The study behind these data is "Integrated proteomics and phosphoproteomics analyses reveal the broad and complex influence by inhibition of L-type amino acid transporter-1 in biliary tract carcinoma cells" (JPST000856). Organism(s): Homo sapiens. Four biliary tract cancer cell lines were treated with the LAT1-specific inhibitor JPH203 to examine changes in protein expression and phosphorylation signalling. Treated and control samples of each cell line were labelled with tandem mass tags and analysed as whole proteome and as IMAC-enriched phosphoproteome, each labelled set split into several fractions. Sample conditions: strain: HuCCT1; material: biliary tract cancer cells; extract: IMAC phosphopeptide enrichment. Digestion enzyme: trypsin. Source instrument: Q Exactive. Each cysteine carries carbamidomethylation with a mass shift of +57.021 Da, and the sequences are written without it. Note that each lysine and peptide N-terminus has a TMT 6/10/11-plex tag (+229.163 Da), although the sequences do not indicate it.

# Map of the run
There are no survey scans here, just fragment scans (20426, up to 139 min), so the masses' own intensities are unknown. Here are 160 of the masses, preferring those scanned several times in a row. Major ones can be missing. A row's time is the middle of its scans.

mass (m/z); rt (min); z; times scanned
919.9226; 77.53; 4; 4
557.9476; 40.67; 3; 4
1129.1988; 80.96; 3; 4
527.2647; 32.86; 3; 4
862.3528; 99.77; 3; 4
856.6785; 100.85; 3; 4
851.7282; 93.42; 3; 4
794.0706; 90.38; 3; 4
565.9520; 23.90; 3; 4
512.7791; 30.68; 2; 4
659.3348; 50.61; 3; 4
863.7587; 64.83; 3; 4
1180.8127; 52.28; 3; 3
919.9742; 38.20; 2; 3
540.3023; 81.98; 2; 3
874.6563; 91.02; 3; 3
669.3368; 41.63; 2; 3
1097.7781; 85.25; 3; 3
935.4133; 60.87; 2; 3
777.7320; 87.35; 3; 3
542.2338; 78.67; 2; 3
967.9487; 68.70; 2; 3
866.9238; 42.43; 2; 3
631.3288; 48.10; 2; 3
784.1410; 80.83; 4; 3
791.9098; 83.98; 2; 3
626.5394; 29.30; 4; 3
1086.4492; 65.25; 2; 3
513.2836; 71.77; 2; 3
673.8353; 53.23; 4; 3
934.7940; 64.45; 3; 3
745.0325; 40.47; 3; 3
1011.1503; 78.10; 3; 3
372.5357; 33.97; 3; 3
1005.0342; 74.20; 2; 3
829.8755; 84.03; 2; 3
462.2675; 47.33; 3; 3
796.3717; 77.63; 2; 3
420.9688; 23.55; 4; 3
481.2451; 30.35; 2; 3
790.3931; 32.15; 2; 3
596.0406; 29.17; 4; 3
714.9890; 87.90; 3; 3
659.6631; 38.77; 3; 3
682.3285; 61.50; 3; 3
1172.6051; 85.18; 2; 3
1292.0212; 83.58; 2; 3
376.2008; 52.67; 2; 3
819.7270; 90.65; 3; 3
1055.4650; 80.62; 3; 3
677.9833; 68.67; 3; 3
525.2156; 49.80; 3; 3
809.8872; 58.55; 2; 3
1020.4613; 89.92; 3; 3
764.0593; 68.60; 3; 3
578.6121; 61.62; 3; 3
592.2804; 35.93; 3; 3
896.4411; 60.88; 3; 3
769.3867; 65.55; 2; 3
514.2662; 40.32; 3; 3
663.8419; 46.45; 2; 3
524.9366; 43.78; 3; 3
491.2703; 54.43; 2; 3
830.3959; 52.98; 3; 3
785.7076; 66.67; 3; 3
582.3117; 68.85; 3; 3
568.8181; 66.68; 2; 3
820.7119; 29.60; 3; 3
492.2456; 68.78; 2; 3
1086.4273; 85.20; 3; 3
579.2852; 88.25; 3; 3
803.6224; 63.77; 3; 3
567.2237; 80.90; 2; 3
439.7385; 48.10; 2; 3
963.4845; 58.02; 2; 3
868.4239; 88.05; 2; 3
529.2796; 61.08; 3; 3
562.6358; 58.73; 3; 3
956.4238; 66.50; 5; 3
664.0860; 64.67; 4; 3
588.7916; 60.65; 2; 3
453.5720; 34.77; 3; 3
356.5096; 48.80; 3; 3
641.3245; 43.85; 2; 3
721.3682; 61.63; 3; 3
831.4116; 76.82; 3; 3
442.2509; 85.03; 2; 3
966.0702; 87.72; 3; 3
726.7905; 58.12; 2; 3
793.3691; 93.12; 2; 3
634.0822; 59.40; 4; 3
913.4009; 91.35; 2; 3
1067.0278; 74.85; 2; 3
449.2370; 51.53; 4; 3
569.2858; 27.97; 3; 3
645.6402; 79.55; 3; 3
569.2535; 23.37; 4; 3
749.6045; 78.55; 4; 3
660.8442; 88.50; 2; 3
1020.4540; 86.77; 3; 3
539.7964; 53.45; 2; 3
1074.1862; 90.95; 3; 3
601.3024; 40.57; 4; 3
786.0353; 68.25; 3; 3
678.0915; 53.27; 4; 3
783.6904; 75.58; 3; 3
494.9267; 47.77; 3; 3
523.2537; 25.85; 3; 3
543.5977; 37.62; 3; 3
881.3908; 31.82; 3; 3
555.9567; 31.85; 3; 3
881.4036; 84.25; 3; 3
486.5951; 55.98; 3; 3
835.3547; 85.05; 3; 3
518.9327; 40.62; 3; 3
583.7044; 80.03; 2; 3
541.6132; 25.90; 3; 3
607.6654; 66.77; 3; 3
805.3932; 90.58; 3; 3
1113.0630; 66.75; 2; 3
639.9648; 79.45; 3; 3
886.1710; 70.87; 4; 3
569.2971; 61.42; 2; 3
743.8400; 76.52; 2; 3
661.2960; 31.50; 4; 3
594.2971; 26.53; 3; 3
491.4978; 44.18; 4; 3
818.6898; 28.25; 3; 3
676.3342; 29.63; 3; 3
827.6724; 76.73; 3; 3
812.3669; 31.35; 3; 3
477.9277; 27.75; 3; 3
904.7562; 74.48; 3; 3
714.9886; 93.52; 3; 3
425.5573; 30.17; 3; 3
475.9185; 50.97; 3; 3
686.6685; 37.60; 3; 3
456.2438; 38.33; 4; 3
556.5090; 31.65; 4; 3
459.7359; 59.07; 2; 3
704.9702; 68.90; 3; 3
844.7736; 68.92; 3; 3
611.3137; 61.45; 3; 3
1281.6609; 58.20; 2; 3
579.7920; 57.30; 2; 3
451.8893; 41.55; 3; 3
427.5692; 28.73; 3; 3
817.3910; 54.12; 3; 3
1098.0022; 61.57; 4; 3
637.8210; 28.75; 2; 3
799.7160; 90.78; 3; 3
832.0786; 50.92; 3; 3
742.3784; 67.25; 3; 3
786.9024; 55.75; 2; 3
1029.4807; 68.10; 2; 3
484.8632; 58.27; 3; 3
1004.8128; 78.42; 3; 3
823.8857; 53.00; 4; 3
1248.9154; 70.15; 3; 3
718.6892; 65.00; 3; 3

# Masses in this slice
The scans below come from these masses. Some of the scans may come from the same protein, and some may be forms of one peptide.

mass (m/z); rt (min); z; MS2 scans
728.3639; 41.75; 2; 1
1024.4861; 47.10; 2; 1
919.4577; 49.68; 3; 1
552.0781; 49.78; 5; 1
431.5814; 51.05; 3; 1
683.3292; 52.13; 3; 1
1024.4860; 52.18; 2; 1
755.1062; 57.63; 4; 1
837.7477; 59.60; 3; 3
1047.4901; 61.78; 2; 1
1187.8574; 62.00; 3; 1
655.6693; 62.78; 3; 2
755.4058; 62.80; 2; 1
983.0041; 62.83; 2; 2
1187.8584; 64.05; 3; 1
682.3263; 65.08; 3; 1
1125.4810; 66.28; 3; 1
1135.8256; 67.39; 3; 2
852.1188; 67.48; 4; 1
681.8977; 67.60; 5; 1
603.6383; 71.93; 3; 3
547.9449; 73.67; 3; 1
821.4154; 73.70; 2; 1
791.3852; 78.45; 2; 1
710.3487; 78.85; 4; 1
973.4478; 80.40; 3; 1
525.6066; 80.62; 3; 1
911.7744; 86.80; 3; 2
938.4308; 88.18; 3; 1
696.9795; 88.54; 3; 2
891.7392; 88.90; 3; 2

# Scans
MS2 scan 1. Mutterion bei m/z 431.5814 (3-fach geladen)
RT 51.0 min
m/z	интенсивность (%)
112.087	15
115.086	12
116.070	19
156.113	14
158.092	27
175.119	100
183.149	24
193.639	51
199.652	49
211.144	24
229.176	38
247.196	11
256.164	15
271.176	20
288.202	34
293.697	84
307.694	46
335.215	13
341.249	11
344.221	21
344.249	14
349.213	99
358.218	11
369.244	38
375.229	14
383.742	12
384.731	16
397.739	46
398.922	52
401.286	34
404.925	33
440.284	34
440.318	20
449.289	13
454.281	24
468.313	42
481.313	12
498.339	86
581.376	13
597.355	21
Putative peptide: RLDT(ph)PLLR
Assignment confidence: near certain
Assignments: imm(R-NH3) 112.087 | y1-NH3 158.092 | y1 175.119 | int. PL-CO 183.149 | b1++ 193.639 | int. PL 211.144 | y2-NH3 271.176 | y2 288.202 | b3++ 307.694 | b4-H3PO4++ 349.213 | b5-H3PO4++ 397.739 | precursor-H3PO4+++ 398.922 | y3 401.286 | b6-H3PO4++ 454.281 | y4-NH3 481.313 | y4 498.339 | y5-H3PO4 581.376 | b3-NH3 597.355

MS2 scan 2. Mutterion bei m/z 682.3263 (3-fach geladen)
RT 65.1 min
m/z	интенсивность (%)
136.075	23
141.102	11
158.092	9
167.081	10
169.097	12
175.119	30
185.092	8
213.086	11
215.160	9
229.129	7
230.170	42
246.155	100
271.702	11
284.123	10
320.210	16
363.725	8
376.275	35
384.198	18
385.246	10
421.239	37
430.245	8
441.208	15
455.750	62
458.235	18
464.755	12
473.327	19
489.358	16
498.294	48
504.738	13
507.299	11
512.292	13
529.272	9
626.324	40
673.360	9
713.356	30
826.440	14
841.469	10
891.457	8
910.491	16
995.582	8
Putative peptide: RALS(ph)SDS(ph)ILSPAPDAR
Assignment confidence: very likely
Other contenders: RALSS(ph)DS(ph)ILSPAPDAR - long shot
The doubt is over which residue is modified.
Assignments for the leading candidate: int. PA-CO 141.102 | y1-NH3 158.092 | int. SP-H2O 167.081 | int. PA 169.097 | y1 175.119 | int. SP 185.092 | int. PD 213.086 | y2-NH3 229.129 | whole tag 230.170 | y2 246.155 | int. APD 284.123 | b4-H3PO4++ 320.210 | b5-H3PO4++ 363.725 | b6-H3PO4++ 421.239 | y4-NH3 441.208 | y4 458.235 | b7-H3PO4++ 504.738 | y5 529.272 | y6 626.324 | y7 713.356 | y8 826.440 | b6-H3PO4 841.469

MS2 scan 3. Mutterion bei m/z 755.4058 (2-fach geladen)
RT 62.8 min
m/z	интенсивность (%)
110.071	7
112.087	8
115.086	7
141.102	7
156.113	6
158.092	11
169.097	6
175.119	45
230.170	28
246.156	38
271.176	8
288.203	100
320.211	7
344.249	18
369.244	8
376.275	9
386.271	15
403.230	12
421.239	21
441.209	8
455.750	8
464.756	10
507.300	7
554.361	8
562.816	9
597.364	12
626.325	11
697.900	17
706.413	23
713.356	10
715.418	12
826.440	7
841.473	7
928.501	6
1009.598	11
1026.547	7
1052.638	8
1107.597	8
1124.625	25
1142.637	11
Putative peptide: RVS(ph)LVGADDLR
Assignment confidence: near certain
Assignments: imm(R-NH3) 112.087 | y1-NH3 158.092 | y1 175.119 | whole tag 230.170 | y2-NH3 271.176 | y2 288.203 | b1 386.271 | y3 403.230 | b3-H3PO4 554.361 | b9-H3PO4++ 562.816 | precursor-H3PO4++ 706.413 | b8-H3PO4 1009.598 | b9-H3PO4 1124.625

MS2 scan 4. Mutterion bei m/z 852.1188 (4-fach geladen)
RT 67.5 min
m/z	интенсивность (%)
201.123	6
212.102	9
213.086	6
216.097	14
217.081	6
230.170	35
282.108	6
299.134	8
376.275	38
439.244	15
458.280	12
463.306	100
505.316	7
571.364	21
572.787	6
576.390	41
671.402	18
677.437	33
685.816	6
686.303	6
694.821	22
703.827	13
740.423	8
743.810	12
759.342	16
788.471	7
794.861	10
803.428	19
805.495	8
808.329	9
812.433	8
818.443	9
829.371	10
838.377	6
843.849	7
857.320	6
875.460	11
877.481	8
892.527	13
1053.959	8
Putative peptide: GLRDS(ph)HS(ph)S(ph)EEDEASSQTDLSQTISK
Assignment confidence: toss-up
Assignments: int. LS 201.123 | int. SQ 216.097 | int. TD 217.081 | whole tag 230.170 | y1 376.275 | b6-H3PO4++ 439.244 | y2 463.306 | y3 576.390 | b4 671.402 | y4 677.437 | b5-H3PO4 740.423 | y5-NH3 788.471 | y5 805.495 | b12-H3PO4++ 857.320 | b6-H3PO4 877.481 | y6 892.527

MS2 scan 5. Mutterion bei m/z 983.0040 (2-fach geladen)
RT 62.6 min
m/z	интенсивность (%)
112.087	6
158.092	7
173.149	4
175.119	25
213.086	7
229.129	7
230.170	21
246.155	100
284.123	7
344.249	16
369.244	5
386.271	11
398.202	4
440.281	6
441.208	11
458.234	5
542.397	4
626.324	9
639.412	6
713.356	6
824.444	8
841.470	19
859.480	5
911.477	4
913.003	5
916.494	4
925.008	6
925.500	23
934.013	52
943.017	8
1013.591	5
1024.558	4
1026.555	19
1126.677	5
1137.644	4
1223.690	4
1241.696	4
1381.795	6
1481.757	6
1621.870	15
Against scan 2, this peptide measures about 79.96 Da lighter. Shared peaks include that scan's y1, y2, y4, y6 and y7.
Putative peptide: RALS(ph)SDSILSPAPDAR
Assignment confidence: likely
Other contenders: RALSS(ph)DSILSPAPDAR - long shot
The doubt is over which residue is modified.
Assignments for the leading candidate: imm(R-NH3) 112.087 | y1-NH3 158.092 | y1 175.119 | int. PD 213.086 | y2-NH3 229.129 | whole tag 230.170 | y2 246.155 | int. APD 284.123 | b1 386.271 | b2-NH3 440.281 | y4-NH3 441.208 | y4 458.234 | a3 542.397 | y6 626.324 | b4-H3PO4 639.412 | y7 713.356 | b6-H3PO4 841.470 | precursor-H3PO4++ 934.013 | y10 1026.555 | b10-H3PO4 1241.696 | y15-H3PO4 1481.757 | b14-H3PO4 1621.870

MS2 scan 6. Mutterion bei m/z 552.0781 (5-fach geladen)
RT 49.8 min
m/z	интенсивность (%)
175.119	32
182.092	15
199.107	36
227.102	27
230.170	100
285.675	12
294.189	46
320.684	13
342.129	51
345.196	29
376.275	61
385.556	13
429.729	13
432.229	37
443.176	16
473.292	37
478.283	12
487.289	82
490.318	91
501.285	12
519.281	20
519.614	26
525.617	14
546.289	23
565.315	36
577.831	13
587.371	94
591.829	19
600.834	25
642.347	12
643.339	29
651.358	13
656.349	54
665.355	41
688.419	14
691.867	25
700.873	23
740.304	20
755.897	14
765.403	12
Putative peptide: DSPSKSS(ph)AEAQTPEDTPNK
Assignment confidence: toss-up
Other contenders: DSPSKS(ph)SAEAQTPEDTPNK - long shot; DSPS(ph)KSSAEAQTPEDTPNK - long shot
The doubt is over which residue is modified.
Assignments for the leading candidate: int. TP 199.107 | int. PE 227.102 | whole tag 230.170 | y3-NH3++ 285.675 | y3++ 294.189 | int. PED 342.129 | b1 345.196 | y1 376.275 | b2 432.229 | int. TPED 443.176 | y2-NH3 473.292 | b5-H2O++ 478.283 | b5++ 487.289 | y2 490.318 | a3 501.285 | b7-H3PO4++ 565.315 | y3 587.371 | b8-H3PO4++ 600.834 | y4 688.419 | b10-H3PO4++ 700.873

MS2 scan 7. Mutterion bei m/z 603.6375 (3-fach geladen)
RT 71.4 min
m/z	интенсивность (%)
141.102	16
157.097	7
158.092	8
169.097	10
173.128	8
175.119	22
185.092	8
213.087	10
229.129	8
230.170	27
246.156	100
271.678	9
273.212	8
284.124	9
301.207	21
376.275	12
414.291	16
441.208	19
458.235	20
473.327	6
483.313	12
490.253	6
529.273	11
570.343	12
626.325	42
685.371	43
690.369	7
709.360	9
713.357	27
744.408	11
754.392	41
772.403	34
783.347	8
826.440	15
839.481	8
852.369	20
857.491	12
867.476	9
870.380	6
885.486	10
Relative to scan 2, the neutral mass is about 236.07 Da lighter. The peaks in common include that scan's y1, y2, y4, y5, y6, y7 and y8.
Putative peptide: ALS(ph)SDSILSPAPDAR
Assignment confidence: likely
Other contenders: ALSS(ph)DSILSPAPDAR - long shot
The doubt is over which residue is modified.
Assignments for the leading candidate: int. PA-CO 141.102 | int. SP-CO 157.097 | y1-NH3 158.092 | int. PA 169.097 | y1 175.119 | int. SP 185.092 | int. PD 213.087 | y2-NH3 229.129 | whole tag 230.170 | y2 246.156 | a1 273.212 | int. APD 284.124 | b1 301.207 | b2 414.291 | y4-NH3 441.208 | y4 458.235 | b3-H3PO4 483.313 | y5 529.273 | b4-H3PO4 570.343 | y6 626.325 | b5-H3PO4 685.371 | y7 713.357 | b6-H3PO4 772.403 | b5 783.347 | y8 826.440 | b6-H2O 852.369 | b6 870.380 | b7-H3PO4 885.486

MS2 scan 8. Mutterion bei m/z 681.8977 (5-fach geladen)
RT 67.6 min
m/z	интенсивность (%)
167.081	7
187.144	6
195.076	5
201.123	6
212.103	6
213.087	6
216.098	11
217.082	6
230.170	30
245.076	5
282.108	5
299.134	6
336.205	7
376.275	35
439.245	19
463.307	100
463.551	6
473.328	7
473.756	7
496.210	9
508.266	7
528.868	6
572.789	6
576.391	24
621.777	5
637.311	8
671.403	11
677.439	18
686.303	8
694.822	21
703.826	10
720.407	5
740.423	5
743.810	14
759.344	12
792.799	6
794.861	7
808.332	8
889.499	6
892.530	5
Putative peptide: GLRDS(ph)HS(ph)S(ph)EEDEASSQTDLSQTISK
Assignment confidence: toss-up
Assignments: int. LS 201.123 | int. SQ 216.098 | int. TD 217.082 | whole tag 230.170 | int. ED 245.076 | b4++ 336.205 | y1 376.275 | b6-H3PO4++ 439.245 | y2 463.307 | y3 576.391 | b4 671.403 | y4 677.439 | b5-H3PO4 740.423 | b11-H3PO4++ 792.799 | y6 892.530

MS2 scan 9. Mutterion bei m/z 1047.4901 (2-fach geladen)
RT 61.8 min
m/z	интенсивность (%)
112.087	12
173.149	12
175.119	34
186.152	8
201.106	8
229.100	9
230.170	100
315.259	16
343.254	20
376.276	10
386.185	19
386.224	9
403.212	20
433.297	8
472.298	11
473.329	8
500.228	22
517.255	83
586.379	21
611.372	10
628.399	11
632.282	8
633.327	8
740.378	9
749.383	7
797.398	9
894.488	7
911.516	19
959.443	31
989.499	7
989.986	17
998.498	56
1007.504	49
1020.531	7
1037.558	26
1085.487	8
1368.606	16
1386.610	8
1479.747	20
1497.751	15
Putative peptide: IERPGEGS(ph)PMVDNPMR
Assignment confidence: near certain
Assignments: imm(R-NH3) 112.087 | y1 175.119 | int. PM-CO 201.106 | int. PM 229.100 | whole tag 230.170 | a1 315.259 | b1 343.254 | y3-NH3 386.185 | y3 403.212 | b2 472.298 | y4-NH3 500.228 | y4 517.255 | b3-NH3 611.372 | b3 628.399 | y5 632.282 | b10-H3PO4++ 633.327 | b12-H3PO4++ 740.378 | b13-H3PO4++ 797.398 | b6-NH3 894.488 | b6 911.516 | y8 959.443 | precursor-H3PO4++ 998.498 | b8-H3PO4 1037.558 | y10-H3PO4 1085.487 | y13-H3PO4 1368.606 | b12-H3PO4 1479.747

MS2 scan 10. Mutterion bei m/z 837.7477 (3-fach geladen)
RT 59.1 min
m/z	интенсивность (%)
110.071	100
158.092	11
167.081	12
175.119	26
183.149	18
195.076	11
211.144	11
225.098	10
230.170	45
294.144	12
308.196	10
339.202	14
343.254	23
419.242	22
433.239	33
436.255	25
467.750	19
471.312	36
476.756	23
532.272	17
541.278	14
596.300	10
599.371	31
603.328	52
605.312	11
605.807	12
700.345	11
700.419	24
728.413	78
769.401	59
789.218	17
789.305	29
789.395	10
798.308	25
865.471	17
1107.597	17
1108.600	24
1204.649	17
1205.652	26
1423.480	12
Putative peptide: LQQQ(deam)HS(ph)EQPPLQPSPVMTR
Assignment confidence: likely
Assignments: imm(H) 110.071 | y1-NH3 158.092 | y1 175.119 | int. PL-CO 183.149 | int. PL 211.144 | whole tag 230.170 | int. PPL 308.196 | int. PLQ 339.202 | b1 343.254 | b5++ 433.239 | int. QPPL 436.255 | b6-H3PO4++ 467.750 | b2 471.312 | b7-H3PO4++ 532.272 | b8-H3PO4++ 596.300 | b3 599.371 | y5 603.328 | a4 700.419 | b4 728.413 | y7-H2O 769.401 | b5 865.471 | y10-H2O 1107.597 | y11-H2O 1204.649 | y11-H2O isotope 1205.652

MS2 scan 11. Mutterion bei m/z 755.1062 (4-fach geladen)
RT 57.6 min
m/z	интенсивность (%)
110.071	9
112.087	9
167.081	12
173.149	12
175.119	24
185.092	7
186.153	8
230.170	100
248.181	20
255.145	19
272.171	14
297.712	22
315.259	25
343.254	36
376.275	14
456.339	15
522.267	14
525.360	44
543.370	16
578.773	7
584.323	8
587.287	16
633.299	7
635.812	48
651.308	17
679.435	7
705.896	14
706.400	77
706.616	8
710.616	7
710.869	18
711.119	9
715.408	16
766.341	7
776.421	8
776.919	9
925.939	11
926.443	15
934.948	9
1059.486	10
Putative peptide: IIS(ph)PGSSTPSSTRS(ph)PPPGRDESYPR
Assignment confidence: toss-up
Other contenders: IISPGS(ph)STPSSTRS(ph)PPPGRDESYPR - long shot; IIS(ph)PGSST(ph)PSSTRSPPPGRDESYPR - long shot; IISPGSST(ph)PSSTRS(ph)PPPGRDESYPR - long shot
The doubt is over which residue is modified.
Assignments for the leading candidate: imm(R-NH3) 112.087 | int. PS-H2O 167.081 | y1 175.119 | int. PS 185.092 | whole tag 230.170 | y2-NH3 255.145 | y2 272.171 | a1 315.259 | b1 343.254 | b2 456.339 | y4 522.267 | b3-H3PO4 525.360 | y10-NH3++ 578.773 | y10++ 587.287 | y5-H2O 633.299 | y11++ 635.812 | y5 651.308 | b5-H3PO4 679.435 | y6 766.341 | y9-NH3 1059.486

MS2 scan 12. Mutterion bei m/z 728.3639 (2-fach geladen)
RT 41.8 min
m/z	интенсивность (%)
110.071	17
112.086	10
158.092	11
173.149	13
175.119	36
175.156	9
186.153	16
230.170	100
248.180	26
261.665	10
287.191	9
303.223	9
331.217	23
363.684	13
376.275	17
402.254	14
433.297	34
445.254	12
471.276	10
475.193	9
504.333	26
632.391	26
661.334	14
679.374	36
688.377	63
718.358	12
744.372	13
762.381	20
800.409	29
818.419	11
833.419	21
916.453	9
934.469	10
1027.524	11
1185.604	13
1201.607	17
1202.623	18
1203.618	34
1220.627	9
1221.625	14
Putative peptide: TAS(ph)TNNIAQAR
Assignment confidence: likely
Other contenders: TAST(ph)NNIAQAR - long shot
The doubt is over which residue is modified.
Assignments for the leading candidate: imm(R-NH3) 112.086 | y1-NH3 158.092 | y1 175.119 | whole tag 230.170 | a1 303.223 | b1 331.217 | b2 402.254 | y4 445.254 | b3-H3PO4 471.276 | precursor-H3PO4++ 679.374 | b6-H3PO4 800.409 | y10-H3PO4 1027.524

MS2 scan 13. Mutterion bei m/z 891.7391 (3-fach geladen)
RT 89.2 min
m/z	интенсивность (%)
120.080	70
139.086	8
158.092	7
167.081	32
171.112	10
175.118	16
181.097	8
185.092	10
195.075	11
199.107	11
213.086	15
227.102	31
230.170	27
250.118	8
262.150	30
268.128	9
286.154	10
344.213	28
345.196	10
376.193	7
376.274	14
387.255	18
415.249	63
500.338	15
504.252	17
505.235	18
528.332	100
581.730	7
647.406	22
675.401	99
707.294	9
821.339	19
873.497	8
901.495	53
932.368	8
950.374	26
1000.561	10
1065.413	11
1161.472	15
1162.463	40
Putative peptide: NALFPEVFS(ph)PTPDENSDQNSR
Assignment confidence: toss-up
Other contenders: NALFPEVFSPT(ph)PDENSDQNSR - toss-up
The doubt is over which residue is modified.
Assignments for the leading candidate: imm(F) 120.080 | y1-NH3 158.092 | int. PT-CO 171.112 | y1 175.118 | int. PT-H2O 181.097 | int. PD-CO 185.092 | int. PT 199.107 | int. PD 213.086 | int. PE 227.102 | whole tag 230.170 | y2 262.150 | b1 344.213 | y3 376.193 | a2 387.255 | b2 415.249 | a3 500.338 | y4 504.252 | b3 528.332 | a4 647.406 | b4 675.401 | a6 873.497 | b6 901.495 | y8-NH3 932.368 | b7 1000.561 | y10 1161.472

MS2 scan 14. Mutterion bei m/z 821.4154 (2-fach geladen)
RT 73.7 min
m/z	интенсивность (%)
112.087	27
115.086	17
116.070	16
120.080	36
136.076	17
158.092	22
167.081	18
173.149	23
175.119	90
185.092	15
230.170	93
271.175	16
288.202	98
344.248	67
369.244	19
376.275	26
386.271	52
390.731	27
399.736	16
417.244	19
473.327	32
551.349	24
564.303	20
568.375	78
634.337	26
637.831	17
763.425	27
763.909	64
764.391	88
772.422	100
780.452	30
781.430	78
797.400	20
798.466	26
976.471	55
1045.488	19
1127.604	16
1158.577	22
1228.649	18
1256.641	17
Putative peptide: RLS(ph)PDFAEELR
Assignment confidence: near certain
Assignments: imm(R-NH3) 112.087 | imm(F) 120.080 | y1-NH3 158.092 | y1 175.119 | whole tag 230.170 | y2-NH3 271.175 | y2 288.202 | b1 386.271 | b5-H3PO4++ 390.731 | y3 417.244 | b8-H3PO4++ 564.303 | b3-H3PO4 568.375 | y6 764.391 | precursor-H3PO4++ 772.422 | b5-H3PO4 780.452 | y8 976.471 | y9-H3PO4 1045.488 | b8-H3PO4 1127.604 | y10-H3PO4 1158.577 | b9-H3PO4 1256.641

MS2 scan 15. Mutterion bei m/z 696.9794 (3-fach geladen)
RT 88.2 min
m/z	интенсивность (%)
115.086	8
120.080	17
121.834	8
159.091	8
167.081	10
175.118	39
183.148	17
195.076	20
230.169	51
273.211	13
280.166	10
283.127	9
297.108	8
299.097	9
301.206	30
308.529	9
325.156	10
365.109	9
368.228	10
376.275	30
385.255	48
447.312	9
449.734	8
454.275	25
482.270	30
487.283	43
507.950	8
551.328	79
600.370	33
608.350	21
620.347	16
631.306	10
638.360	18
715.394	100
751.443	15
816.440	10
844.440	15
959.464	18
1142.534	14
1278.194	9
Putative peptide: AWLDEDS(ph)NLSPS(ph)PLR
Assignment confidence: near certain
Assignments: imm(W) 159.091 | y1 175.118 | whole tag 230.169 | a1 273.211 | b1 301.206 | y5++ 325.156 | y3-NH3 368.228 | y3 385.255 | y4-H3PO4 454.275 | b2 487.283 | y5-H3PO4 551.328 | b3 600.370 | y6-H3PO4 638.360 | b4 715.394 | y7-H3PO4 751.443 | a5 816.440 | b5 844.440 | b6 959.464 | b8-H3PO4 1142.534

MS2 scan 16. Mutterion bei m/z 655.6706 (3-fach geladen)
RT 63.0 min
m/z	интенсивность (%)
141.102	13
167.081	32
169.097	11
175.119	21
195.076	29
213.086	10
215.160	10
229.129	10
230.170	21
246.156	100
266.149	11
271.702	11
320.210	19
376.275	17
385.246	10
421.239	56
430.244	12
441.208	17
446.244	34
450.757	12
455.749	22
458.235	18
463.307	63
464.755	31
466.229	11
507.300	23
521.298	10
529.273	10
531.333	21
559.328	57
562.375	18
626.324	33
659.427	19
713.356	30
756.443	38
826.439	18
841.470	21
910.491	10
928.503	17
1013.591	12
Relative to scan 2, this peptide measures about 79.97 Da lighter. The peaks in common include that scan's y1, y2, y4, y5, y6, y7 and y8.
Putative peptide: RALS(ph)SDSILSPAPDAR
Assignment confidence: very likely
Other contenders: RALSS(ph)DSILSPAPDAR - long shot
The doubt is over which residue is modified.
Assignments for the leading candidate: int. PA-CO 141.102 | int. PA 169.097 | y1 175.119 | int. PD 213.086 | y2-NH3 229.129 | whole tag 230.170 | y2 246.156 | int. PAP 266.149 | b4-H3PO4++ 320.210 | b6-H3PO4++ 421.239 | y4-NH3 441.208 | y4 458.235 | b7-H3PO4++ 464.755 | b8-H3PO4++ 521.298 | y5 529.273 | y6 626.324 | y7 713.356 | y8 826.439 | b6-H3PO4 841.470 | b7-H3PO4 928.503

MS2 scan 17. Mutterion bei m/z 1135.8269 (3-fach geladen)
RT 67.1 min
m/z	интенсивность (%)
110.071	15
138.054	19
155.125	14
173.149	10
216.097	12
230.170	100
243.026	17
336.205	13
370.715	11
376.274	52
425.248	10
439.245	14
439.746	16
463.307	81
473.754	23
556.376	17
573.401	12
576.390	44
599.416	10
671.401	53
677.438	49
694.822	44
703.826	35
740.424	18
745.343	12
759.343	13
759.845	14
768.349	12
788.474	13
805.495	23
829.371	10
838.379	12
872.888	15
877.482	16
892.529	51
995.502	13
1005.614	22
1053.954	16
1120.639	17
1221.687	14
Putative peptide: GLRDS(ph)HS(ph)S(ph)EEDEASSQTDLSQTISK
Assignment confidence: long shot
Other contenders: GLRDS(ph)HS(ph)SEEDEAS(ph)SQTDLSQTISK - long shot; GLRDS(ph)HSS(ph)EEDEAS(ph)SQTDLSQTISK - long shot; GLRDS(ph)HSSEEDEAS(ph)S(ph)QTDLSQTISK - long shot
The doubt is over which residue is modified.
Assignments for the leading candidate: imm(H) 110.071 | int. SQ 216.097 | whole tag 230.170 | b4++ 336.205 | b5-H3PO4++ 370.715 | y1 376.274 | b6-H3PO4++ 439.245 | y2 463.307 | b3 556.376 | y3 576.390 | b4 671.401 | y4 677.438 | b5-H3PO4 740.424 | y5-NH3 788.474 | y5 805.495 | b6-H3PO4 877.482 | y6 892.529 | y7 1005.614 | y8 1120.639 | y9 1221.687

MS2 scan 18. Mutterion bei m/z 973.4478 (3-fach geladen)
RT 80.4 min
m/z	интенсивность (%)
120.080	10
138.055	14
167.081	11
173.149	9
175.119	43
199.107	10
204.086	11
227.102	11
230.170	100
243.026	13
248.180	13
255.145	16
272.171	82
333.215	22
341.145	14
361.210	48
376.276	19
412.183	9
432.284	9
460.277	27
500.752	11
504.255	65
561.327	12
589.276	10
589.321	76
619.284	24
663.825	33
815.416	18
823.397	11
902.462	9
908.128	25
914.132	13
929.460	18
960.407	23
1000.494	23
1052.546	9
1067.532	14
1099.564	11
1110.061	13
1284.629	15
Putative peptide: MVEPENAVTIT(ph)PLRPEDDYS(ph)PR
Assignment confidence: likely
Other contenders: MVEPENAVT(ph)ITPLRPEDDYS(ph)PR - long shot
The doubt is over which residue is modified.
Assignments for the leading candidate: y1 175.119 | int. EP-CO 199.107 | int. EP 227.102 | whole tag 230.170 | y2-NH3 255.145 | y2 272.171 | a1 333.215 | int. PEN 341.145 | b1 361.210 | int. PENA 412.183 | a2 432.284 | b2 460.277 | y4-H3PO4 504.255 | a3 561.327 | b3 589.321 | y5-H3PO4 619.284 | y11-H3PO4++ 663.825 | b5 815.416 | b6 929.460 | y8-H3PO4 960.407 | b7 1000.494 | b17-H3PO4++ 1052.546 | b8 1099.564 | b18-H3PO4++ 1110.061

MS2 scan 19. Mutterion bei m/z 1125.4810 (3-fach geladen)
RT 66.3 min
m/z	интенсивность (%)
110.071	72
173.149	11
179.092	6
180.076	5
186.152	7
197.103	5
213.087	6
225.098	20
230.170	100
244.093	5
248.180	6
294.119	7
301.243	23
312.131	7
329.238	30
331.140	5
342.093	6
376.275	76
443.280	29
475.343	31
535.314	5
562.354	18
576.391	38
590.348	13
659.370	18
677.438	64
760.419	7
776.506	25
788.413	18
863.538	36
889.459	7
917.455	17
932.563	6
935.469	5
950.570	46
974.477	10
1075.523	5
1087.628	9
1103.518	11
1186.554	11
Putative peptide: VNFS(ph)EEGETEEDDQDS(ph)SHSSVTTVK
Assignment confidence: toss-up
Other contenders: VNFS(ph)EEGET(ph)EEDDQDSSHSSVTTVK - long shot; VNFS(ph)EEGETEEDDQDSS(ph)HSSVTTVK - long shot
The doubt is over which residue is modified.
Assignments for the leading candidate: imm(H) 110.071 | int. SH-CO 197.103 | int. SH 225.098 | whole tag 230.170 | int. DQ 244.093 | int. SHS-H2O 294.119 | a1 301.243 | int. SHS 312.131 | b1 329.238 | y1 376.275 | b2 443.280 | y2 475.343 | y8-H2O++ 535.314 | a3 562.354 | y3 576.391 | b3 590.348 | b4-H3PO4 659.370 | y4 677.438 | y5 776.506 | b5-H3PO4 788.413 | y6 863.538 | b6-H3PO4 917.455 | y7-H2O 932.563 | y7 950.570 | b7-H3PO4 974.477 | y8 1087.628 | b8-H3PO4 1103.518

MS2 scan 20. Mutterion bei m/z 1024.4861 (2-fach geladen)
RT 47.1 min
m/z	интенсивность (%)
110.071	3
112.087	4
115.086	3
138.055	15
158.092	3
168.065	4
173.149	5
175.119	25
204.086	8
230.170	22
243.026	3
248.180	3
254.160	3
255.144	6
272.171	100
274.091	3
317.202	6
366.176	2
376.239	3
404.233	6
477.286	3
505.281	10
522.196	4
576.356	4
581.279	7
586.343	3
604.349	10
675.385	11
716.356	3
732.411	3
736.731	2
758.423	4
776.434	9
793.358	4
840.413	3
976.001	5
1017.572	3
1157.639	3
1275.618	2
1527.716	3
Putative peptide: SSTVATLQGT(ph)PDHGDPR
Assignment confidence: near certain
Assignments: imm(H) 110.071 | imm(R-NH3) 112.087 | y1-NH3 158.092 | y1 175.119 | whole tag 230.170 | y2-H2O 254.160 | y2-NH3 255.144 | y2 272.171 | b1 317.202 | a2 376.239 | b2 404.233 | a3 477.286 | b3 505.281 | int. PDHGD 522.196 | a4 576.356 | y5 581.279 | b4-H2O 586.343 | b4 604.349 | b5 675.385 | b6-H2O 758.423 | b6 776.434 | y7 793.358 | b8 1017.572 | b10-H3PO4 1157.639

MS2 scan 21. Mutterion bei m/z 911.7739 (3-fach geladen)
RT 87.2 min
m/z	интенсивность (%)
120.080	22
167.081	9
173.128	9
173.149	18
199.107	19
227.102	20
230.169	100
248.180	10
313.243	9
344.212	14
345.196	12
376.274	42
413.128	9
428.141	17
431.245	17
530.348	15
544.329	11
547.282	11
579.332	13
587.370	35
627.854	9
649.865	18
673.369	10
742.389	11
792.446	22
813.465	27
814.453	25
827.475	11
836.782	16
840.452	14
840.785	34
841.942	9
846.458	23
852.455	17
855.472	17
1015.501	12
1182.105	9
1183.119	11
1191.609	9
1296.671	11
Putative peptide: NSLES(ph)ISSIDRELS(ph)PEGPGK
Assignment confidence: toss-up
Other contenders: NSLES(ph)ISS(ph)IDRELSPEGPGK - long shot; NSLES(ph)IS(ph)SIDRELSPEGPGK - long shot
The doubt is over which residue is modified.
Assignments for the leading candidate: whole tag 230.169 | b1 344.212 | y1 376.274 | b2 431.245 | y3 530.348 | b3 544.329 | y8++ 547.282 | y4 587.370 | b4 673.369 | b5-H3PO4 742.389 | y6 813.465 | y14-H3PO4++ 841.942 | b6-H3PO4 855.472

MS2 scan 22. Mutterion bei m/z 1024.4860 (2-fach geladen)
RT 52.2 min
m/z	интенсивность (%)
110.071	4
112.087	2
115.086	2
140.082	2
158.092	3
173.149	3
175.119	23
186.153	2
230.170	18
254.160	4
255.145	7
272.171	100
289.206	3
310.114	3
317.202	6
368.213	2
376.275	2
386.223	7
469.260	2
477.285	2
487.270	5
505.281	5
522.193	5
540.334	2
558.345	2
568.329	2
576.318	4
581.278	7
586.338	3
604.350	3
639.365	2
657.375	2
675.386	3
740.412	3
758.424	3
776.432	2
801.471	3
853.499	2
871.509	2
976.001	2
The same precursor as scan 20, but 5 min later. The peaks in common include scan 20's b1, b3, b4, b5, b6, y1, y2 and y5.
Putative peptide: SSTVATLQGT(ph)PDHGDPR
Assignment confidence: very likely
Other contenders: SSTVAT(ph)LQGTPDHGDPR - long shot
The doubt is over which residue is modified.
Assignments for the leading candidate: imm(H) 110.071 | imm(R-NH3) 112.087 | y1-NH3 158.092 | y1 175.119 | whole tag 230.170 | y2-H2O 254.160 | y2-NH3 255.145 | y2 272.171 | a1 289.206 | int. DHG 310.114 | b1 317.202 | b2-H2O 386.223 | a3 477.285 | b3-H2O 487.270 | b3 505.281 | int. PDHGD 522.193 | y5 581.278 | b4-H2O 586.338 | b4 604.350 | b5-H2O 657.375 | b5 675.386 | b6-H2O 758.424 | b6 776.432 | b7-H2O 871.509

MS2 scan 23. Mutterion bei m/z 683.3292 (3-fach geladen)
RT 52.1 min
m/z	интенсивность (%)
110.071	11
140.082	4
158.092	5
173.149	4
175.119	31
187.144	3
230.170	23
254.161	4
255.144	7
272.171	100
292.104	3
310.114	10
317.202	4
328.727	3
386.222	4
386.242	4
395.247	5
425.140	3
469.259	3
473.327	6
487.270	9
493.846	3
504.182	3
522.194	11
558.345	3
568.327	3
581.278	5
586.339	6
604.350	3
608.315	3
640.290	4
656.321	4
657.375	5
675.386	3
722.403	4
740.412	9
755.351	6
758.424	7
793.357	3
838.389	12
The same neutral mass as scan 20, at another charge, but 5 min later. A modification may sit on another residue here, which would move the fragments between the two sites. Shared peaks include that scan's b1, y1, y2, y5 and y7.
Putative peptide: SS(ph)TVATLQGTPDHGDPR
Assignment confidence: likely
Other contenders: SST(ph)VATLQGTPDHGDPR - long shot
The doubt is over which residue is modified.
Assignments for the leading candidate: imm(H) 110.071 | y1-NH3 158.092 | y1 175.119 | whole tag 230.170 | y2-H2O 254.161 | y2-NH3 255.144 | y2 272.171 | int. DHG 310.114 | b1 317.202 | b2-H3PO4 386.222 | int. DHGD 425.140 | b3-H3PO4 487.270 | int. PDHGD 522.194 | y5 581.278 | b4-H3PO4 586.339 | b5-H3PO4 657.375 | b5 755.351 | b6-H3PO4 758.424 | y7 793.357 | b6-H2O 838.389

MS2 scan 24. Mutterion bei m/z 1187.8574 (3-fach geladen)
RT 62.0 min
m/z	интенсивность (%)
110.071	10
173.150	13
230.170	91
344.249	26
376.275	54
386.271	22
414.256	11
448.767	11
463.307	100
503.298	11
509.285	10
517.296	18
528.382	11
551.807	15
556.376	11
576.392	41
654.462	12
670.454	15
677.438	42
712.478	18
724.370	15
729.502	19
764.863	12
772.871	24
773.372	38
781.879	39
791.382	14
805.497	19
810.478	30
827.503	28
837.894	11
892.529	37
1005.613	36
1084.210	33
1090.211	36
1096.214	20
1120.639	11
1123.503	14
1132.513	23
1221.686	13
Putative peptide: RGLRDS(ph)HSSEEDEAS(ph)S(ph)QTDLSQTISK
Assignment confidence: long shot
Other contenders: RGLRDS(ph)HS(ph)SEEDEAS(ph)SQTDLSQTISK - long shot; RGLRDS(ph)HSS(ph)EEDEAS(ph)SQTDLSQTISK - long shot; RGLRDS(ph)HS(ph)S(ph)EEDEASSQTDLSQTISK - long shot
The doubt is over which residue is modified.
Assignments for the leading candidate: imm(H) 110.071 | whole tag 230.170 | y1 376.275 | b1 386.271 | b5++ 414.256 | b6-H3PO4++ 448.767 | y2 463.307 | b7-H3PO4++ 517.296 | a3 528.382 | b3 556.376 | y3 576.392 | y4 677.438 | b4 712.478 | y5 805.497 | b5-NH3 810.478 | b5 827.503 | y6 892.529 | y7 1005.613 | y8 1120.639 | y18-H3PO4++ 1123.503 | y9 1221.686

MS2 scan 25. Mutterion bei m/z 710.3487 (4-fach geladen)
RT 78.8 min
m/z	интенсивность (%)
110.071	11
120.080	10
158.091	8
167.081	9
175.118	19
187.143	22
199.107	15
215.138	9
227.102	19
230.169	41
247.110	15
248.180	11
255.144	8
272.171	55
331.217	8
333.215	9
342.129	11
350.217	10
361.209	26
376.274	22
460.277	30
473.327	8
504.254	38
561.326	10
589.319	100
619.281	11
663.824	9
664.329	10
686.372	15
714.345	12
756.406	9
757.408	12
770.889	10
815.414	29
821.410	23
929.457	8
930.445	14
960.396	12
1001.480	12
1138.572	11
Putative peptide: MVEPENAVTITPLRPEDDYS(ph)PR
Assignment confidence: near certain
Assignments: y1-NH3 158.091 | y1 175.118 | int. TI-CO 187.143 | int. TP 199.107 | int. TI 215.138 | int. EP 227.102 | whole tag 230.169 | y2-NH3 255.144 | y2 272.171 | a1 333.215 | int. PED 342.129 | b1 361.209 | b2 460.277 | y4-H3PO4 504.254 | a3 561.326 | b3 589.319 | y5-H3PO4 619.281 | y11-H3PO4++ 663.824 | y11-H3PO4++ isotope 664.329 | b4 686.372 | y12-H3PO4++ 714.345 | y13-H3PO4++ 770.889 | b5 815.414 | y14-H3PO4++ 821.410 | b6 929.457 | y8-H3PO4 960.396

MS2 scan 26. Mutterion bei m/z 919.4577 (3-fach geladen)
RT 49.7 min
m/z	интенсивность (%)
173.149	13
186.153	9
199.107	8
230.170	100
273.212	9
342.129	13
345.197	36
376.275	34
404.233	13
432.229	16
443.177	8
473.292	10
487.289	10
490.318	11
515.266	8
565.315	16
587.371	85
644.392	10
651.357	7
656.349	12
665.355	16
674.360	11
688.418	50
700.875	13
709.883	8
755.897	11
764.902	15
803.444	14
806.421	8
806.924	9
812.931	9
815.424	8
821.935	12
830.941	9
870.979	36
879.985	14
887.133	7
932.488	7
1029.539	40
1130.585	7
Putative peptide: DSPSKSS(ph)AEAQTPEDTPNK
Assignment confidence: toss-up
Other contenders: DSPSKS(ph)SAEAQTPEDTPNK - long shot
The doubt is over which residue is modified.
Assignments for the leading candidate: int. TP 199.107 | whole tag 230.170 | int. PED 342.129 | b1 345.197 | y1 376.275 | a2 404.233 | b2 432.229 | int. TPED 443.177 | y2-NH3 473.292 | b5++ 487.289 | y2 490.318 | b7-H3PO4++ 565.315 | y3 587.371 | y4 688.418 | b10-H3PO4++ 700.875 | b11-H3PO4++ 764.902 | y5 803.444 | b12-H3PO4++ 815.424 | y6 932.488 | y7 1029.539 | y8 1130.585

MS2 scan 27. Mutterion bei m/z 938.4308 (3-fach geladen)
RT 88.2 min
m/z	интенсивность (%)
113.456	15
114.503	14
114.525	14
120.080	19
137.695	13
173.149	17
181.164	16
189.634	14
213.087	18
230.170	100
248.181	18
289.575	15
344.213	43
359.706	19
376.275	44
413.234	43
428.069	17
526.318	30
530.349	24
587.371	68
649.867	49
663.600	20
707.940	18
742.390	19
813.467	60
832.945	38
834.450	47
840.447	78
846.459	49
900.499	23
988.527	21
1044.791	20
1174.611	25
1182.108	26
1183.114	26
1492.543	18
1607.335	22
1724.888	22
Putative peptide: NS(ph)LESIS(ph)S(ph)IDRELSPEGPGK
Assignment confidence: toss-up
Other contenders: NS(ph)LES(ph)ISS(ph)IDRELSPEGPGK - long shot; NS(ph)LES(ph)IS(ph)SIDRELSPEGPGK - long shot; NSLES(ph)IS(ph)S(ph)IDRELSPEGPGK - long shot
The doubt is over which residue is modified.
Assignments for the leading candidate: whole tag 230.170 | b1 344.213 | y1 376.275 | b2-H3PO4 413.234 | b3-H3PO4 526.318 | y3 530.349 | y4 587.371 | y10++ 649.867 | b5-H3PO4 742.390 | y6 813.467 | y7 900.499

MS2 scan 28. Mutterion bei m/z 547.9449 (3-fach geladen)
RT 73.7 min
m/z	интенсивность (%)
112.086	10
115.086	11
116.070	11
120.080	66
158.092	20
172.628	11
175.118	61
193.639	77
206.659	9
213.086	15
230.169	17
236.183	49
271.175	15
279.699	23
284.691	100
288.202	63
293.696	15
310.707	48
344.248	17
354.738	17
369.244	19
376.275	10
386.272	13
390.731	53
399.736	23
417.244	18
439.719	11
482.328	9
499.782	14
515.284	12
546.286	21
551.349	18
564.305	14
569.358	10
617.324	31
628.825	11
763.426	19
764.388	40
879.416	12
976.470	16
The same neutral mass as scan 14, at another charge and at about the same time. The peaks in common include scan 14's b1, y1, y2, y3, y6 and y8.
Putative peptide: RLS(ph)PDFAEELR
Assignment confidence: near certain
Assignments: imm(R-NH3) 112.086 | imm(F) 120.080 | y1-NH3 158.092 | y1 175.118 | b1++ 193.639 | int. PD 213.086 | whole tag 230.169 | y2-NH3 271.175 | b3-H3PO4++ 284.691 | y2 288.202 | b1 386.272 | b5-H3PO4++ 390.731 | y3 417.244 | b5++ 439.719 | b2-NH3 482.328 | b7-H3PO4++ 499.782 | precursor-H3PO4+++ 515.284 | y4 546.286 | b8-H3PO4++ 564.305 | y5 617.324 | b9-H3PO4++ 628.825 | y6 764.388 | y7 879.416 | y8 976.470

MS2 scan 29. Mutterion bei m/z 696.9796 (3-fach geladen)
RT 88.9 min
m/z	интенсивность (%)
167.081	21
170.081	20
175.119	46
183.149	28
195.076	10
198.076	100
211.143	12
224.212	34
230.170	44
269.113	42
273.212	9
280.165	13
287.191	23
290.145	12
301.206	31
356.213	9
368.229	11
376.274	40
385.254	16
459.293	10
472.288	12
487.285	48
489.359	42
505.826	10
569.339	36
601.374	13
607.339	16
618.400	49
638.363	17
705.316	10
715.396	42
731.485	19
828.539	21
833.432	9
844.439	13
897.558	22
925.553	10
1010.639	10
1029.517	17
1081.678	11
Same precursor as scan 15. A modification may sit on another residue here, which would move the fragments between the two sites. The peaks in common include scan 15's b1, b2, b4, b5, y1 and y3.
Putative peptide: AWLDEDS(ph)NLS(ph)PSPLR
Assignment confidence: near certain
Assignments: y1 175.119 | whole tag 230.170 | a1 273.212 | b1 301.206 | y3-NH3 368.229 | y3 385.254 | a2 459.293 | y4 472.288 | b2 487.285 | y5 569.339 | y6-H3PO4 638.363 | b4 715.396 | b5 844.439

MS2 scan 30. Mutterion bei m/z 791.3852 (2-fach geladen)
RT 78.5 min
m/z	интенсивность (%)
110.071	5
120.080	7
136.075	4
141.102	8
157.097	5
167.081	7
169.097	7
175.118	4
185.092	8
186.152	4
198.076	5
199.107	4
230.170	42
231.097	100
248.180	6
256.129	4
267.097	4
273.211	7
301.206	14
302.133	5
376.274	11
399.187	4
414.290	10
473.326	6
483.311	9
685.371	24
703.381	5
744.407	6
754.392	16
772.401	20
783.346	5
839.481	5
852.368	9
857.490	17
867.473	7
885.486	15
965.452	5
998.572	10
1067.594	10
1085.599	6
Putative peptide: ALS(ph)SDSILSPAPD
Assignment confidence: likely
Other contenders: ALSS(ph)DSILSPAPD - long shot
The doubt is over which residue is modified.
Assignments for the leading candidate: int. PA-CO 141.102 | int. SP-CO 157.097 | int. SP-H2O 167.081 | int. PA 169.097 | int. SP 185.092 | whole tag 230.170 | y2 231.097 | int. SPA 256.129 | a1 273.211 | b1 301.206 | y3 302.133 | y4 399.187 | b2 414.290 | b3-H3PO4 483.311 | b5-H3PO4 685.371 | b6-H3PO4 772.401 | b5 783.346 | b6-H2O 852.368 | b7-H3PO4 885.486 | b7-H2O 965.452 | b8-H3PO4 998.572 | b9-H3PO4 1085.599

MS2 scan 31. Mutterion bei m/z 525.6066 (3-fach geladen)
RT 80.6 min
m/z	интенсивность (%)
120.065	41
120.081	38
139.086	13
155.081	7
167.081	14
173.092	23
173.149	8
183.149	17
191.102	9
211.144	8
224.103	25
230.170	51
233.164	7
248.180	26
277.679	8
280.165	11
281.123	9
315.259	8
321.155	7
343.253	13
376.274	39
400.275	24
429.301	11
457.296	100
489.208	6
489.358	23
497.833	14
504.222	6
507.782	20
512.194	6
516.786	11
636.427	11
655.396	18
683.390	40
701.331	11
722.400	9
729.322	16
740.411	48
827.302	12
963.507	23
Putative peptide: LGGPEGPGS(ph)PLLAT
Assignment confidence: near certain
Assignments: y1 120.065 | int. GP 155.081 | y2-H2O 173.092 | int. PL-CO 183.149 | y2 191.102 | int. PL 211.144 | whole tag 230.170 | a1 315.259 | b1 343.253 | b2 400.275 | a3 429.301 | b3 457.296 | a5 655.396 | b5 683.390 | b6-H2O 722.400 | b6 740.411 | b9-H3PO4 963.507

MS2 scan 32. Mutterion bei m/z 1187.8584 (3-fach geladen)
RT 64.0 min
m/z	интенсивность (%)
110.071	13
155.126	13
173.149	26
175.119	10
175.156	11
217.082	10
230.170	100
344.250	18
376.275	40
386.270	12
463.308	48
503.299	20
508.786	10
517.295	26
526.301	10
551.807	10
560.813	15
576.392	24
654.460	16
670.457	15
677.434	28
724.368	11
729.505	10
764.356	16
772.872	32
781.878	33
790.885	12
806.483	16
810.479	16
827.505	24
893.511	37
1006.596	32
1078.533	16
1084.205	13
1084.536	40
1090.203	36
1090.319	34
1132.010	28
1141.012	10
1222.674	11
Putative peptide: RGLRDSHS(ph)SEEDEAS(ph)SQTDLS(ph)QTISK
Assignment confidence: long shot
Other contenders: RGLRDSHS(ph)SEEDEASS(ph)QTDLS(ph)QTISK - long shot; RGLRDS(ph)HSSEEDEAS(ph)SQTDLS(ph)QTISK - long shot; RGLRDS(ph)HSSEEDEASS(ph)QTDLS(ph)QTISK - long shot
The doubt is over which residue is modified.
Assignments for the leading candidate: imm(H) 110.071 | whole tag 230.170 | y1 376.275 | b1 386.270 | y2 463.308 | b7-H2O++ 517.295 | b7++ 526.301 | b8-H3PO4++ 560.813 | y3 576.392 | y4 677.434 | b12-H3PO4++ 790.885 | b5-NH3 810.479 | b5 827.505

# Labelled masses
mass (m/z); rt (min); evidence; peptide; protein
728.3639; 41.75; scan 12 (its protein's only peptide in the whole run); TAS(ph)TNNIAQAR (site uncertain); GNG12 (rests on one peptide)
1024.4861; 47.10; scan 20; SSTVATLQGT(ph)PDHGDPR; MISP
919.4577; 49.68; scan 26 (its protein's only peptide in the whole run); DSPSKSS(ph)AEAQTPEDTPNK (site uncertain); TGOLN2 (rests on one peptide)
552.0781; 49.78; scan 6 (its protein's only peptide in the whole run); DSPSKSS(ph)AEAQTPEDTPNK (site uncertain); TGOLN2 (rests on one peptide)
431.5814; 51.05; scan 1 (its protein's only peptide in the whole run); RLDT(ph)PLLR; DNAH2 (rests on one peptide)
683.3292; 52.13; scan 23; SS(ph)TVATLQGTPDHGDPR (site uncertain); MISP
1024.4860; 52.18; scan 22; SSTVATLQGT(ph)PDHGDPR (site uncertain); MISP
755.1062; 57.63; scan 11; IIS(ph)PGSSTPSSTRS(ph)PPPGRDESYPR (only a guess); RPRD2, if the peptide is right
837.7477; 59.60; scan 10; LQQQ(deam)HS(ph)EQPPLQPSPVMTR (uncertain); TOR1AIP1, if the peptide is right
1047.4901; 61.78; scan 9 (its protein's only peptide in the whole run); IERPGEGS(ph)PMVDNPMR; UHRF1 (rests on one peptide)
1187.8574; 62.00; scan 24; RGLRDS(ph)HSSEEDEAS(ph)S(ph)QTDLSQTISK (only a guess); TOR1AIP1, if the peptide is right
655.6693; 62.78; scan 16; RALS(ph)SDSILSPAPDAR (site uncertain); MISP
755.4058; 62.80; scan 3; RVS(ph)LVGADDLR; SCRIB
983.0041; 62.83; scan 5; RALS(ph)SDSILSPAPDAR (site uncertain); MISP
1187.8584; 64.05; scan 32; RGLRDSHS(ph)SEEDEAS(ph)SQTDLS(ph)QTISK (only a guess); TOR1AIP1, if the peptide is right
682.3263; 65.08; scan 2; RALS(ph)SDS(ph)ILSPAPDAR (site uncertain); MISP
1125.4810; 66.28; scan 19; VNFS(ph)EEGETEEDDQDS(ph)SHSSVTTVK (site uncertain); TOR1AIP1
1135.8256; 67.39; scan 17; GLRDS(ph)HS(ph)S(ph)EEDEASSQTDLSQTISK (only a guess); TOR1AIP1, if the peptide is right
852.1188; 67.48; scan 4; GLRDS(ph)HS(ph)S(ph)EEDEASSQTDLSQTISK (uncertain); TOR1AIP1, if the peptide is right
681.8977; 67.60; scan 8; GLRDS(ph)HS(ph)S(ph)EEDEASSQTDLSQTISK (uncertain); TOR1AIP1, if the peptide is right
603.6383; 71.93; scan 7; ALS(ph)SDSILSPAPDAR (site uncertain); MISP
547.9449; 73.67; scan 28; RLS(ph)PDFAEELR; a variant or close relative of SCRIB
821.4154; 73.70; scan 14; RLS(ph)PDFAEELR; a variant or close relative of SCRIB
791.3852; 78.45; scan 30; ALS(ph)SDSILSPAPD (site uncertain); MISP
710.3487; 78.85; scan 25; MVEPENAVTITPLRPEDDYS(ph)PR; SCRIB
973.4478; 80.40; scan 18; MVEPENAVTIT(ph)PLRPEDDYS(ph)PR (site uncertain); SCRIB
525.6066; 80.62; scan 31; LGGPEGPGS(ph)PLLAT; INO80B
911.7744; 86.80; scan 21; NSLES(ph)ISSIDRELS(ph)PEGPGK (site uncertain); SCRIB
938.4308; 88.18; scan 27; NS(ph)LESIS(ph)S(ph)IDRELSPEGPGK (site uncertain); SCRIB
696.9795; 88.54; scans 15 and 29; AWLDEDS(ph)NLS(ph)PSPLR; INO80B
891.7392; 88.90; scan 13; NALFPEVFS(ph)PTPDENSDQNSR (site uncertain); MISP

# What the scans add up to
- Scans 2, 5, 7, 13, 16, 20, 22, 23 and 30: 5 peptides of Mitotic interactor and substrate of PLK1 (MISP, Q8IVT2). These scans cover residues 155-171, 391-406 and 567-587 of its 679 residues.
- Scans 3, 14, 18, 21, 25, 27 and 28: 4 peptides of Protein scribble homolog (SCRIB, Q14160) or of its close relatives.
- Scans 15, 29 and 31: 2 peptides of INO80 complex subunit B (INO80B, Q9C086). These scans cover residues 121-135 and 343-356 of its 356 residues.